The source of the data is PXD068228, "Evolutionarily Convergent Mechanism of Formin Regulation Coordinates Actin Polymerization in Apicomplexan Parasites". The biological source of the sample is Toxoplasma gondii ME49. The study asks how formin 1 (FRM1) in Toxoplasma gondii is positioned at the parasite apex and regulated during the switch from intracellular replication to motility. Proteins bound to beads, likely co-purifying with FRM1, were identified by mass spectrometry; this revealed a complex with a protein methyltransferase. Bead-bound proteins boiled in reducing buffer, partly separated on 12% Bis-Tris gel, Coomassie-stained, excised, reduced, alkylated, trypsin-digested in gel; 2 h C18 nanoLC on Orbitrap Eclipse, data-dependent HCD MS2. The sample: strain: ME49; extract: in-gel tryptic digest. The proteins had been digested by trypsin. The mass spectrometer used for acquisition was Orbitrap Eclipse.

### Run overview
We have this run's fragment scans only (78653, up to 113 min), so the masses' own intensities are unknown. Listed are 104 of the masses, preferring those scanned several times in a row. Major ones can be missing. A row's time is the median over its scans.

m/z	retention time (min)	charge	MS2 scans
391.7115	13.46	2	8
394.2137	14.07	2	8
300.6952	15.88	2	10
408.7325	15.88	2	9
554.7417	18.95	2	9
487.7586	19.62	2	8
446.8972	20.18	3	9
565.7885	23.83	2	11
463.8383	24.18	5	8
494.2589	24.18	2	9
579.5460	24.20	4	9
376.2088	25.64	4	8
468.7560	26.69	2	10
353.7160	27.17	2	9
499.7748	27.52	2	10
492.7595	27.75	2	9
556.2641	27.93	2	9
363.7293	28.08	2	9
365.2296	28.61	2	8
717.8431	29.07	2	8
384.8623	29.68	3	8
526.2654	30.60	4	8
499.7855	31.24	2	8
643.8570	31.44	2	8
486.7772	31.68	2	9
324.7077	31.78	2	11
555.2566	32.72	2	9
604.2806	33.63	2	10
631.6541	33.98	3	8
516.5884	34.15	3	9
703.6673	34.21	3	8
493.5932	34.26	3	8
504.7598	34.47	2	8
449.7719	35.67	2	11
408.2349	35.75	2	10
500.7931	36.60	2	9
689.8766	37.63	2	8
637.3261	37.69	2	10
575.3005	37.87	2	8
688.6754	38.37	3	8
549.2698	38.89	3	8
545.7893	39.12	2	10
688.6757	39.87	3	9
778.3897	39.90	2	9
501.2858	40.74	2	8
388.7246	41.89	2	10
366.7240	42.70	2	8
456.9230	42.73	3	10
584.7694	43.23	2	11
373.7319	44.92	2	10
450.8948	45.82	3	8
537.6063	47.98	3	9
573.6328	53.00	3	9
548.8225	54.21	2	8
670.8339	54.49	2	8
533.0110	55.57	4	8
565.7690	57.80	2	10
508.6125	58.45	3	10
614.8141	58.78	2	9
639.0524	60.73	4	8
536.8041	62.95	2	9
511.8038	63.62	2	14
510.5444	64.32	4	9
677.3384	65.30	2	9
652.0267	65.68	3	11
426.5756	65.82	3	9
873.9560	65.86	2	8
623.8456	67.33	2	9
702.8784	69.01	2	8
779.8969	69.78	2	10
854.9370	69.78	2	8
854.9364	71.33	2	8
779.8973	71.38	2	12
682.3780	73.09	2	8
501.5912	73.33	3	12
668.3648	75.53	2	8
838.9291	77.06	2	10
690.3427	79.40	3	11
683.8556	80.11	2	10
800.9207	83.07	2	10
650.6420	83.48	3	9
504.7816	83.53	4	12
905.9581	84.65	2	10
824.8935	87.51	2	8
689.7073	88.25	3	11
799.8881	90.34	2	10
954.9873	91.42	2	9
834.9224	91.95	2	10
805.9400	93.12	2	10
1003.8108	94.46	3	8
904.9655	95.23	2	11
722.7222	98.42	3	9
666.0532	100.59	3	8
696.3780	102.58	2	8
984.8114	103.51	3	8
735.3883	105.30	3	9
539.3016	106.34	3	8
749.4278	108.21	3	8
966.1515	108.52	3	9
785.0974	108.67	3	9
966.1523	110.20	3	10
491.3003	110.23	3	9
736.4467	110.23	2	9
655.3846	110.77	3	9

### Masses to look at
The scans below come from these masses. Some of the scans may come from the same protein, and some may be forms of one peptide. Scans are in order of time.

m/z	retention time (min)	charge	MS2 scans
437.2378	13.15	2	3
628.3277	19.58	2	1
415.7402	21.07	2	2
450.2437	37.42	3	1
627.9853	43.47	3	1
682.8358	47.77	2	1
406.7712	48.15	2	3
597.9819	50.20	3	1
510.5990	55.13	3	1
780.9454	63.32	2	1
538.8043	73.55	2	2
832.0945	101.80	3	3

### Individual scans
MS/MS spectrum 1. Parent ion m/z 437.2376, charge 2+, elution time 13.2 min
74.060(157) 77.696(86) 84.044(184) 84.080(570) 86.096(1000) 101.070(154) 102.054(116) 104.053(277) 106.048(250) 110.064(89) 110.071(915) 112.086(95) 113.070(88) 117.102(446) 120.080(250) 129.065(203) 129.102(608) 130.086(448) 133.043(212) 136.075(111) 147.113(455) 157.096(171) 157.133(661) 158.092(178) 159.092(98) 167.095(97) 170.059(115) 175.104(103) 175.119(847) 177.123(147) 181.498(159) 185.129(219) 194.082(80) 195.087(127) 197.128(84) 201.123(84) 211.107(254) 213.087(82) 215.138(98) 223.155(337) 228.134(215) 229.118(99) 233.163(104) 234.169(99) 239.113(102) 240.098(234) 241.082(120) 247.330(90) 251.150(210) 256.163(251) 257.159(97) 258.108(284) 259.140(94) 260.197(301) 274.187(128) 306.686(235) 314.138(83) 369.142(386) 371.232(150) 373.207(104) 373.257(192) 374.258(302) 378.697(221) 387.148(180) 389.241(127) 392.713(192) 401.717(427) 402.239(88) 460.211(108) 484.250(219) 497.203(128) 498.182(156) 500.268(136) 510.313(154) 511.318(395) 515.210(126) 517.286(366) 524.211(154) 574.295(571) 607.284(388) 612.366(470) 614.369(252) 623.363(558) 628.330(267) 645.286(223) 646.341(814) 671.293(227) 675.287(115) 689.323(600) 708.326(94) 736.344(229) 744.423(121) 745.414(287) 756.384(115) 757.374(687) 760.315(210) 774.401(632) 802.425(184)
Peak identities:
  147.11 y1 +K
  260.20 y2 +L
  389.24 y3 +E
  646.34 y5 +EQ
  774.40 y6 +Q
  228.13 b2 +VQ
  129.10 y1-H2O
  130.09 y1-NH3
  371.23 y3-H2O
  500.27 y4-NH3
  628.33 y5-H2O
  756.38 y6-H2O
  757.37 y6-NH3
  378.70 y6-H2O++
  211.11 b2-NH3
  369.14 int. EQE-H2O
  387.15 int. EQE
  515.21 int. QEQE
  84.04 imm. E-H2O
  84.08 imm. K-NH3
  86.10 imm. L/I
  101.07 imm. Q
  102.05 imm. E
Shortlist:
1) VQEQELK (98%)

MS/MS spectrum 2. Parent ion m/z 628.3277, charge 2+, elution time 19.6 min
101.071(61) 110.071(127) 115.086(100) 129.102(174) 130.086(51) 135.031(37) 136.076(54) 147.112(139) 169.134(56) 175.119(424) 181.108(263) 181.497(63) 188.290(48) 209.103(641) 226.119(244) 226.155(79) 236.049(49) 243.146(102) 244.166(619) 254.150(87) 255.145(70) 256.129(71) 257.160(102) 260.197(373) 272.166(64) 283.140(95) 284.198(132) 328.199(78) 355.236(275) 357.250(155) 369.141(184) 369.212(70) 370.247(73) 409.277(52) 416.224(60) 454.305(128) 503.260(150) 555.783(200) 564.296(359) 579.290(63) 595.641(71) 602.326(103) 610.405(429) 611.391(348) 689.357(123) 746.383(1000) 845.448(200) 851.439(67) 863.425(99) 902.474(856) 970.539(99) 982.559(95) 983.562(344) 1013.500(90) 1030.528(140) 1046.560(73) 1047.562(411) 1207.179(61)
Peak identities:
  175.12 y1 +R
  416.22 y4 +GSP
  503.26 y5 +S
  602.33 y6 +V
  689.36 y7 +S
  746.38 y8 +G
  845.45 y9 +V
  902.47 y10 +G
  1030.53 y11 +Q
  564.30 y12++ +P
  226.12 b3 +AGP
  255.15 y2-NH3
  1013.50 y11-NH3
  555.78 y12-NH3++
  101.07 a2
  283.14 int. GPQ
Shortlist:
1) AGPQGVGSVSGSPR (90%)

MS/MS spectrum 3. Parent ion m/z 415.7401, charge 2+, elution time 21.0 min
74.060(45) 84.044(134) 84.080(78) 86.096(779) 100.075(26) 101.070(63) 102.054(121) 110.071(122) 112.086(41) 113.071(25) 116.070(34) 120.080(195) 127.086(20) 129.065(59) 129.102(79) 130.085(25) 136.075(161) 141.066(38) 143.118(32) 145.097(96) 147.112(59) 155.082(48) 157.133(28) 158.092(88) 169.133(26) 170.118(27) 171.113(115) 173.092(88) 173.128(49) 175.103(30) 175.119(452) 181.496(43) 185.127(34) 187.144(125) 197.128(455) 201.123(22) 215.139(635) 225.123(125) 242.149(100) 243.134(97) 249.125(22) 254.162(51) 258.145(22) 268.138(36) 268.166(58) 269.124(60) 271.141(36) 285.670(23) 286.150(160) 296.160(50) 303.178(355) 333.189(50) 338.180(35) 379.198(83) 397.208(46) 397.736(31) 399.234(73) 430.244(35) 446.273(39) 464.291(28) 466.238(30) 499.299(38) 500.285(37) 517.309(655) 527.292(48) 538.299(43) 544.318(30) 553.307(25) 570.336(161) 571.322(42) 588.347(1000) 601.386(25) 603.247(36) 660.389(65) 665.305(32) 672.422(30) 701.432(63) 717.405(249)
Peak identities:
  175.12 y1 +R
  517.31 y4 +DVK
  588.35 y5 +A
  701.43 y6 +L
  243.13 b2 +EL
  158.09 y1-NH3
  499.30 y4-H2O
  500.29 y4-NH3
  570.34 y5-H2O
  571.32 y5-NH3
  285.67 y5-H2O++
  225.12 b2-H2O
  296.16 b3-H2O
  102.05 a1
  215.14 a2
  157.13 int. LA-CO
  185.13 int. LA
  84.04 imm. E-H2O
  84.08 imm. K-NH3
  86.10 imm. L/I
  112.09 imm. R-NH3
Shortlist:
1) ELADVKR (65%)

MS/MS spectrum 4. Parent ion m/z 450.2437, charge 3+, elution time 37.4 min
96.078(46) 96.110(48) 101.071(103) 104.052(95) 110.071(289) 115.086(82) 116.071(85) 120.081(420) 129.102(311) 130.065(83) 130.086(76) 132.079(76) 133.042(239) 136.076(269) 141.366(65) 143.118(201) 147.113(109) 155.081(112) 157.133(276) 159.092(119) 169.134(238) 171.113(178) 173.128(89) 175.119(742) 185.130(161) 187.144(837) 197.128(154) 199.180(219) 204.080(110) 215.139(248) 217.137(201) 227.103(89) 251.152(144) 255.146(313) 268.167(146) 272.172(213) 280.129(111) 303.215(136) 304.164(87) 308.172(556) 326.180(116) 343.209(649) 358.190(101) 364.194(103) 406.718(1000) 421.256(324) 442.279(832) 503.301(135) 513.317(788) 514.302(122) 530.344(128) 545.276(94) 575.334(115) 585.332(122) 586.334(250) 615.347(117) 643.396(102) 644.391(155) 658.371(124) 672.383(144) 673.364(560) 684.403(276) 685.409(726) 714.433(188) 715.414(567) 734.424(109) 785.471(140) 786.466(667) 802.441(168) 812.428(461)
Peak identities:
  175.12 y1 +R
  272.17 y2 +P
  343.21 y3 +A
  442.28 y4 +V
  513.32 y5 +A
  171.11 b2 +AV
  308.17 b3 +H
  421.26 b4 +I
  575.33 b6 +PG
  255.15 y2-NH3
  326.18 y3-NH3
  658.37 b7-H2O
  143.12 a2
  268.17 int. IPG
  110.07 imm. H
  133.04 imm. C(cam)
Shortlist:
1) AVHIPGTC[Carbamidomethyl]AVAPR (99%)

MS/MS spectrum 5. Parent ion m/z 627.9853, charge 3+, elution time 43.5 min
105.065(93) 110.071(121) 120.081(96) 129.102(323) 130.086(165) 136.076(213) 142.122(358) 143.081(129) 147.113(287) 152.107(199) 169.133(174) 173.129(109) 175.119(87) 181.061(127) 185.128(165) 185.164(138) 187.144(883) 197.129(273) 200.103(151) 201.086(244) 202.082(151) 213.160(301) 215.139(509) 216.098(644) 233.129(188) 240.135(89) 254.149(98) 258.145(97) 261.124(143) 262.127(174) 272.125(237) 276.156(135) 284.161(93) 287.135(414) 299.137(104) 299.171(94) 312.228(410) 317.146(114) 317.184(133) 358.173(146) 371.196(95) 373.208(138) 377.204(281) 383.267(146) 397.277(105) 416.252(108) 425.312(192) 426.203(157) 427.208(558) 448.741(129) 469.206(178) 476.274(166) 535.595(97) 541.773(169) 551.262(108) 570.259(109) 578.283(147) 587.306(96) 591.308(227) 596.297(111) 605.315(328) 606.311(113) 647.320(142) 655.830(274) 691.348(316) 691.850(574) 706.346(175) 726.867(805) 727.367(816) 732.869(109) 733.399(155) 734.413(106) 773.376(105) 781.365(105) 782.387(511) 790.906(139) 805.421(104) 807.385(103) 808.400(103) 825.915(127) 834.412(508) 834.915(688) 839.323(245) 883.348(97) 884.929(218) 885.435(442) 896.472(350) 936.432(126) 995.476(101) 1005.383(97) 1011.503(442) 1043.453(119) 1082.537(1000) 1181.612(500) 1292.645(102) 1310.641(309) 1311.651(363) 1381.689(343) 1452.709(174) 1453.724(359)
Peak identities:
  147.11 y1 +K
  276.16 y2 +E
  377.20 y3 +T
  476.27 y4 +V
  605.32 y5 +E
  896.47 y7 +YK
  448.74 y7++
  1011.50 y8 +D
  1082.54 y9 +A
  541.77 y9++
  1181.61 y10 +V
  591.31 y10++
  1310.64 y11 +E
  655.83 y11++
  1381.69 y12 +A
  691.35 y12++
  1452.71 y13 +A
  726.87 y13++
  790.91 y14++ +Q
  834.41 y15++ +S
  884.93 y16++ +T
  215.14 b2 +LT
  129.10 y1-H2O
  130.09 y1-NH3
  258.15 y2-H2O
  587.31 y5-H2O
  1292.65 y11-H2O
  647.32 y11-NH3++
  782.39 y14-NH3++
  197.13 b2-H2O
  284.16 b3-H2O
  187.14 a2
  143.08 int. AA
  200.10 int. QA
  201.09 int. AE
  216.10 int. SQ
  272.13 int. AAE
  287.14 int. SQA
  299.14 int. TSQ-H2O
  317.15 int. TSQ
  358.17 int. SQAA
  371.20 int. AAEV
  136.08 imm. Y
  727.37 y13++ M+1
  834.92 y15++ M+1
  885.44 y16++ M+1
  1311.65 y11 M+1
Shortlist:
1) LTSQAAEVADYKEVTEK (99%)

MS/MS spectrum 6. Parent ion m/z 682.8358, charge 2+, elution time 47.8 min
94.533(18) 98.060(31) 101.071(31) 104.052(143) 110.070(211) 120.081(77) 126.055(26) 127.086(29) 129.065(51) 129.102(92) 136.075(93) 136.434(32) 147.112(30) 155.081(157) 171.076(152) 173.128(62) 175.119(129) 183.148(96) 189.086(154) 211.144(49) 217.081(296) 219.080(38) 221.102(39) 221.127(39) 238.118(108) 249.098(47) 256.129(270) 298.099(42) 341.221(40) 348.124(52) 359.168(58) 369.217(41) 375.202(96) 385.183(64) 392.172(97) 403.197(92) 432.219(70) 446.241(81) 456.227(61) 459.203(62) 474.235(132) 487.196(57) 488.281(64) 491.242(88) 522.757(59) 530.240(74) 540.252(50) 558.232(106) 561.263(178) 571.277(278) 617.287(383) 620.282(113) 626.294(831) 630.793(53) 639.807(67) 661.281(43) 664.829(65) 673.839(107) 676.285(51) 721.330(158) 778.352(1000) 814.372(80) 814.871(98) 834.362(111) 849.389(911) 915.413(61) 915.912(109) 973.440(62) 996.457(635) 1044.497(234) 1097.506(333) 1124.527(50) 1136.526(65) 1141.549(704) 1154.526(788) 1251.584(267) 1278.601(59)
Peak identities:
  175.12 y1 +R
  392.17 y3 +C[Carbamidomethyl]G
  491.24 y4 +V
  620.28 y5 +E
  721.33 y6 +T
  778.35 y7 +G
  849.39 y8 +A
  996.46 y9 +F
  1097.51 y10 +T
  1154.53 y11 +G
  1251.58 y12 +P
  626.29 y12++
  211.14 b2 +IP
  369.22 b4 +GT
  540.25 y10-H2O++
  1136.53 y11-H2O
  617.29 y12-H2O++
  183.15 a2
  341.22 a4
  101.07 int. AG-CO
  127.09 int. PG-CO
  129.07 int. AG
  155.08 int. PG
  238.12 int. PGT-H2O
  256.13 int. PGT
  403.20 int. PGTF
  474.24 int. PGTFA
  120.08 imm. F
Shortlist:
1) IPGTFAGTEVC[Carbamidomethyl]GR (99%)

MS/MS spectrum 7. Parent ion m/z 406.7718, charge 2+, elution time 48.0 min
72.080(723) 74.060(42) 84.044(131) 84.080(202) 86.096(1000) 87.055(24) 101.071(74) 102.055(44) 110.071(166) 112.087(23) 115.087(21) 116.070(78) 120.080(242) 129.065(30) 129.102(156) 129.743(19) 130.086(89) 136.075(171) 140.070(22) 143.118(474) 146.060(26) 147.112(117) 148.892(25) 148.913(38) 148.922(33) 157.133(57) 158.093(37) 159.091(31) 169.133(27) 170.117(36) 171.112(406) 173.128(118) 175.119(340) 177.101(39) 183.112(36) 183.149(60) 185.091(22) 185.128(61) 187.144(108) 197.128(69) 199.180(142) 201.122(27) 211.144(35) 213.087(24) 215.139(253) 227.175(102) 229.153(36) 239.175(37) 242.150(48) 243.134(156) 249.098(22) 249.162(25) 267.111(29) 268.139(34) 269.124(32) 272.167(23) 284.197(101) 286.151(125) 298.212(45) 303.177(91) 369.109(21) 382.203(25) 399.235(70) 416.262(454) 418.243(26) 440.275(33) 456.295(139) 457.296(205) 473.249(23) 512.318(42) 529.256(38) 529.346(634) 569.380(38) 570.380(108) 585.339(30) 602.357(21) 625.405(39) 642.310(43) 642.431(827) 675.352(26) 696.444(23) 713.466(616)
Peak identities:
  175.12 y1 +R
  303.18 y2 +Q
  416.26 y3 +L
  529.35 y4 +L
  642.43 y5 +L
  713.47 y6 +A
  171.11 b2 +VA
  284.20 b3 +L
  158.09 y1-NH3
  286.15 y2-NH3
  399.24 y3-NH3
  512.32 y4-NH3
  625.41 y5-NH3
  696.44 y6-NH3
  143.12 a2
  157.13 int. AL-CO
  185.13 int. AL
  199.18 int. LL-CO
  227.18 int. LL
  242.15 int. LQ
  298.21 int. ALL
  72.08 imm. V
  84.04 imm. Q-NH3
  86.10 imm. L/I
  101.07 imm. Q
  112.09 imm. R-NH3
Shortlist:
1) VALLLQR (99%)

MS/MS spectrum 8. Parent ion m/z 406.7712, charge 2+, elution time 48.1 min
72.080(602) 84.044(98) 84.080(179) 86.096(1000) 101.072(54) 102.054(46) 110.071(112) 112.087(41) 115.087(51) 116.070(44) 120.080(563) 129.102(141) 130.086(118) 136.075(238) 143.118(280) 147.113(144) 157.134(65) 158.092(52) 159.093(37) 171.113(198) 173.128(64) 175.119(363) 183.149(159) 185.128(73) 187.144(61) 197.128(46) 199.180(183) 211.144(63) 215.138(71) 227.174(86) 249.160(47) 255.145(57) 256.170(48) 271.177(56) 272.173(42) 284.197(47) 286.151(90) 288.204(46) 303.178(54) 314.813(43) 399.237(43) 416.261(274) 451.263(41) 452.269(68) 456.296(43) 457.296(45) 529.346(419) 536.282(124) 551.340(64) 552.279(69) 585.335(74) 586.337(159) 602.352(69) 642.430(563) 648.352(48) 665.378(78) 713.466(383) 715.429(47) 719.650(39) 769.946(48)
The same precursor as scan 7 and at about the same time. Shared peaks include that scan's b2, b3, y1, y2, y3, y4, y5 and y6.
Peak identities:
  175.12 y1 +R
  303.18 y2 +Q
  416.26 y3 +L
  529.35 y4 +L
  642.43 y5 +L
  713.47 y6 +A
  171.11 b2 +VA
  284.20 b3 +L
  158.09 y1-NH3
  286.15 y2-NH3
  399.24 y3-NH3
  143.12 a2
  157.13 int. AL-CO
  185.13 int. AL
  199.18 int. LL-CO
  227.17 int. LL
  72.08 imm. V
  84.04 imm. Q-NH3
  86.10 imm. L/I
  101.07 imm. Q
  112.09 imm. R-NH3
Shortlist:
1) VALLLQR (99%)

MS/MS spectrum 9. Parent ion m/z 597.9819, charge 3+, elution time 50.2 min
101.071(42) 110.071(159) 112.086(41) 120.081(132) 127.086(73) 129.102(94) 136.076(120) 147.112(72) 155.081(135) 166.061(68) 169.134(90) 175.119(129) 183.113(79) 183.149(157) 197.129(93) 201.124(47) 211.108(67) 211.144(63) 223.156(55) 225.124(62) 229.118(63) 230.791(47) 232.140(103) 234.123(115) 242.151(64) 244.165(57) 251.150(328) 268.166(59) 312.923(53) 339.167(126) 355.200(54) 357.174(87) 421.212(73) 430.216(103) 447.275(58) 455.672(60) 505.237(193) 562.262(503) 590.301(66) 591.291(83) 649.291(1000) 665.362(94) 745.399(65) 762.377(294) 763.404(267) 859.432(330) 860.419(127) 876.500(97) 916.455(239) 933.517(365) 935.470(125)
Peak identities:
  175.12 y1 +R
  232.14 y2 +G
  505.24 y5 +GSE
  562.26 y6 +G
  649.29 y7 +S
  762.38 y8 +L
  859.43 y9 +P
  430.22 y9++
  916.46 y10 +G
  251.15 b2 +LH
  447.28 b4 +PV
  763.40 b8
  876.50 b9 +L
  933.52 b10 +G
  421.21 y9-H2O++
  745.40 b8-H2O
  223.16 a2
  127.09 int. GP-CO
  155.08 int. GP
  169.13 int. PV-CO
  183.11 int. VT-H2O
  183.15 int. PL-CO
  197.13 int. PV
  201.12 int. VT
  211.14 int. PL
  268.17 int. LGP
  355.20 int. PVTG
  110.07 imm. H
  112.09 imm. R-NH3
Shortlist:
1) LHPVTGTGLGPLSGGSEGR (99%)

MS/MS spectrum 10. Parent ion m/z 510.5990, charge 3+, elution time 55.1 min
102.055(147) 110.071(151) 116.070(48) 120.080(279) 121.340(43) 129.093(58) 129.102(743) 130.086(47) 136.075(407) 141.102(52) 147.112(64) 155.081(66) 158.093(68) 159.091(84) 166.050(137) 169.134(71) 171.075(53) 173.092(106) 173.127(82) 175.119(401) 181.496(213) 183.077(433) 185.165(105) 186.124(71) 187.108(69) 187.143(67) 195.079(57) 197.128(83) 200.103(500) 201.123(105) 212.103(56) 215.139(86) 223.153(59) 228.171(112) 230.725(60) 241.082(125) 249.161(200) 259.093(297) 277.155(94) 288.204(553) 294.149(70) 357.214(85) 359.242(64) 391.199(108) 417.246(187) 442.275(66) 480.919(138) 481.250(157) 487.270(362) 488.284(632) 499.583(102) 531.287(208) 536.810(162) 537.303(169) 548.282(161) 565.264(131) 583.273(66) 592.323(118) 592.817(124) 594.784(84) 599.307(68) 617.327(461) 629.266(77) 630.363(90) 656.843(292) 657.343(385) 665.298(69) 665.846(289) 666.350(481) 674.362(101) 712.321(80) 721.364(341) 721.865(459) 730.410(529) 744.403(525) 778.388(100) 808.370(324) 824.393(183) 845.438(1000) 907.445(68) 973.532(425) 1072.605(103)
Peak identities:
  175.12 y1 +R
  288.20 y2 +L
  417.25 y3 +E
  488.28 y4 +A
  617.33 y5 +E
  730.41 y6 +L
  845.44 y7 +D
  973.53 y8 +K
  487.27 y8++
  1072.61 y9 +V
  536.81 y9++
  665.85 y11++ +EE
  200.10 b2 +AQ
  158.09 y1-NH3
  592.32 y10-H2O++
  592.82 y10-NH3++
  656.84 y11-H2O++
  721.36 y12-NH3++
  183.08 b2-NH3
  228.17 int. VK
  241.08 int. EE-H2O
  259.09 int. EE
  357.21 int. EVK
  102.06 imm. E
  657.34 y11-H2O++ M+1
  721.87 y12-NH3++ M+1
Shortlist:
1) AQEEVKDLEAELR (99%)

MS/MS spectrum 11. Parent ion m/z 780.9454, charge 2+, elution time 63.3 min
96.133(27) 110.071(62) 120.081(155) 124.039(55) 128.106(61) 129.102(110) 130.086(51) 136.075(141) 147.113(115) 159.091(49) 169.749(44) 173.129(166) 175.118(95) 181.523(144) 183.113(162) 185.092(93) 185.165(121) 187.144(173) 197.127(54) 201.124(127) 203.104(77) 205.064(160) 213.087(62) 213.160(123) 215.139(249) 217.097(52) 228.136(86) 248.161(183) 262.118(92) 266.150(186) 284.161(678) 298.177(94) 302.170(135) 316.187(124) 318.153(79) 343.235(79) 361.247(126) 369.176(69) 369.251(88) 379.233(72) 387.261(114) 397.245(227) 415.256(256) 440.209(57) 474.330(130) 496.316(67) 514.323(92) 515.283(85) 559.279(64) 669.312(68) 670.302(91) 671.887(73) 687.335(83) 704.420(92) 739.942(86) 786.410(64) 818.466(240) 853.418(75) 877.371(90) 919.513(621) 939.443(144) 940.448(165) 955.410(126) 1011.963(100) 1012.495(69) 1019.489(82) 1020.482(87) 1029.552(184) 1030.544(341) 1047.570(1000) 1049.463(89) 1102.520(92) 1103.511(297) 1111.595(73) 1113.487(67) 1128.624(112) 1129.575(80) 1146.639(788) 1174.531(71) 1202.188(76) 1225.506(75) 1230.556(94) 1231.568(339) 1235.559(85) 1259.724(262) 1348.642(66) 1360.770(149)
Peak identities:
  147.11 y1 +K
  248.16 y2 +T
  361.25 y3 +I
  474.33 y4 +L
  704.42 y6 +TE
  818.47 y7 +N
  919.51 y8 +T
  1047.57 y9 +Q
  1146.64 y10 +V
  1259.72 y11 +L
  1360.77 y12 +T
  201.12 b2 +VT
  302.17 b3 +T
  415.26 b4 +L
  514.32 b5 +V
  129.10 y1-H2O
  130.09 y1-NH3
  343.24 y3-H2O
  1029.55 y9-H2O
  1030.54 y9-NH3
  515.28 y9-H2O++
  1128.62 y10-H2O
  671.89 y12-H2O++
  183.11 b2-H2O
  284.16 b3-H2O
  397.25 b4-H2O
  496.32 b5-H2O
  173.13 a2
  387.26 a4
  185.09 int. TT-H2O
  185.17 int. LV-CO
  187.14 int. TL-CO
  197.13 int. TL-H2O
  203.10 int. TT
  213.16 int. LV
  215.14 int. TL
  228.14 int. VQ
  298.18 int. TTL-H2O
  316.19 int. TTL
Shortlist:
1) VTTLVQTNTELITK (99%)

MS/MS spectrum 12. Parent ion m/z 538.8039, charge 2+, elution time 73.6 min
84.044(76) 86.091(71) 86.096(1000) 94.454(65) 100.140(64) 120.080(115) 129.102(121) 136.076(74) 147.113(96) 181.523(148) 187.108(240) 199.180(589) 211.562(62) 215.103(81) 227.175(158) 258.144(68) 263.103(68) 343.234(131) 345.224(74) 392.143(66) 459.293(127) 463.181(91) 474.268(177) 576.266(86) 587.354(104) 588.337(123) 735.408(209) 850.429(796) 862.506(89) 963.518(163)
Peak identities:
  147.11 y1 +K
  459.29 y4 +ALQ
  588.34 y5 +E
  735.41 y6 +F
  850.43 y7 +D
  963.52 y8 +L
  227.18 b2 +LL
  129.10 y1-H2O
  258.14 y2-NH3
  199.18 a2
  263.10 int. DF
  392.14 int. DFE
  463.18 int. DFEA
  84.04 imm. E-H2O
  86.10 imm. L/I
  120.08 imm. F
Shortlist:
1) LLDFEALQK (99%)

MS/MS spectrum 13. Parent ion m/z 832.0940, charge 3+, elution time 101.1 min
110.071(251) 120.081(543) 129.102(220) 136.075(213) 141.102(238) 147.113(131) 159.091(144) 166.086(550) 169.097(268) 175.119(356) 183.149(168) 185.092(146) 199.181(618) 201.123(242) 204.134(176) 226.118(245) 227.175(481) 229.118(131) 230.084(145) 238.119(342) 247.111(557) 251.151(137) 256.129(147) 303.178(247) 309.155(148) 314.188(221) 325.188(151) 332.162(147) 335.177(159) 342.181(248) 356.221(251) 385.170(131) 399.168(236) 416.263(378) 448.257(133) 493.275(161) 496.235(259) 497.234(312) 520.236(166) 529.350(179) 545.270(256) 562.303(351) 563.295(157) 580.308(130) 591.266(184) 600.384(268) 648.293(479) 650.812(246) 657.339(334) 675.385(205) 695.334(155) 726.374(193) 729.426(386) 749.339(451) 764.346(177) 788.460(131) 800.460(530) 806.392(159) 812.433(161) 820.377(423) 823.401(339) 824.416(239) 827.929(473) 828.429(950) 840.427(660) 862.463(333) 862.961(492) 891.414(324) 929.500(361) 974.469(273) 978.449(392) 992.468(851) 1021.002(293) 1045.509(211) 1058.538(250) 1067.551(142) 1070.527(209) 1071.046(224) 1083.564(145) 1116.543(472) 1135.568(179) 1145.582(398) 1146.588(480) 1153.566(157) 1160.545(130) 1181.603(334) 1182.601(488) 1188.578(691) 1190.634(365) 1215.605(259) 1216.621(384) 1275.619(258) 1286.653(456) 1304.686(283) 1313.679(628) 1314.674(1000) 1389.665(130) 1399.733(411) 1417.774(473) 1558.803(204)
Peak identities:
  175.12 y1 +R
  303.18 y2 +Q
  416.26 y3 +L
  529.35 y4 +I
  600.38 y5 +A
  729.43 y6 +E
  800.46 y7 +A
  929.50 y8 +E
  1058.54 y9 +E
  1145.58 y10 +S
  1216.62 y11 +A
  1313.68 y12 +P
  657.34 y12++
  827.93 y15++ +PPF
  309.16 b3 +NPP
  493.28 b5 +AL
  580.31 b6 +S
  840.43 b8 +PY
  1181.60 b11 +PPF
  562.30 b6-H2O
  823.40 b8-NH3
  812.43 a8
  238.12 int. PAS-H2O
  256.13 int. PAS
  342.18 int. PPF
  385.17 int. PASE
  120.08 imm. F
  136.08 imm. Y
  1146.59 y10 M+1
  1182.60 b11 M+1
  1314.67 y12 M+1
Shortlist:
1) NPPALSPYPPFPASEEAEAILQR (99%)
Looks chimeric with: VM[Oxidation]LNSDSLLLNLMGK [z=2] - y1 147.11, y2 204.13, b2 247.11, y3 335.18, y4 448.26, y6 675.39, y12 1304.69, y13 1417.77

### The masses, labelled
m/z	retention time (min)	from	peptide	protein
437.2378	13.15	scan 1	VQEQELK	Trichohyalin, putative (S8GPD1)
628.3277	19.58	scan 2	AGPQGVGSVSGSPR	Amino acid transporter transmembrane domain-containing protein (S8EV35)
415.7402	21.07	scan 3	ELADVKR (uncertain)	Trichohyalin, putative (S8GPD1), if the peptide is right
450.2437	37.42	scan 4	AVHIPGTC[Carbamidomethyl]AVAPR	Amino acid transporter transmembrane domain-containing protein (S8EV35)
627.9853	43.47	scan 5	LTSQAAEVADYKEVTEK	Trichohyalin, putative (S8GPD1)
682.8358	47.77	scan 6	IPGTFAGTEVC[Carbamidomethyl]GR	Amino acid transporter transmembrane domain-containing protein (S8EV35)
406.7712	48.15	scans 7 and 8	VALLLQR	Amino acid transporter transmembrane domain-containing protein (S8EV35)
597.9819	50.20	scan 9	LHPVTGTGLGPLSGGSEGR	Amino acid transporter transmembrane domain-containing protein (S8EV35)
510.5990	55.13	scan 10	AQEEVKDLEAELR	Trichohyalin, putative (S8GPD1)
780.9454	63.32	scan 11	VTTLVQTNTELITK	Trichohyalin, putative (S8GPD1)
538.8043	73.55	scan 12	LLDFEALQK	Trichohyalin, putative (S8GPD1)
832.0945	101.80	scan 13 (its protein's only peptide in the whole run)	NPPALSPYPPFPASEEAEAILQR	Filamin/ABP280 repeat-containing protein (S8GR55) (rests on one peptide)

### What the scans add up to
- Scans 1, 5, 10, 11 and 12: 5 peptides of Trichohyalin, putative (TGME49_242790, S8GPD1). These scans cover residues 774-790, 826-838, 1037-1050, 1121-1129 and 1152-1158 of its 1761 residues. Scan 3 may belong here too.
- Scans 2, 4, 6, 7, 8 and 9: 5 peptides of Amino acid transporter transmembrane domain-containing protein (TGME49_309910, S8EV35). These scans cover residues 205-223, 728-753, 1232-1238 and 1755-1768 of its 2130 residues.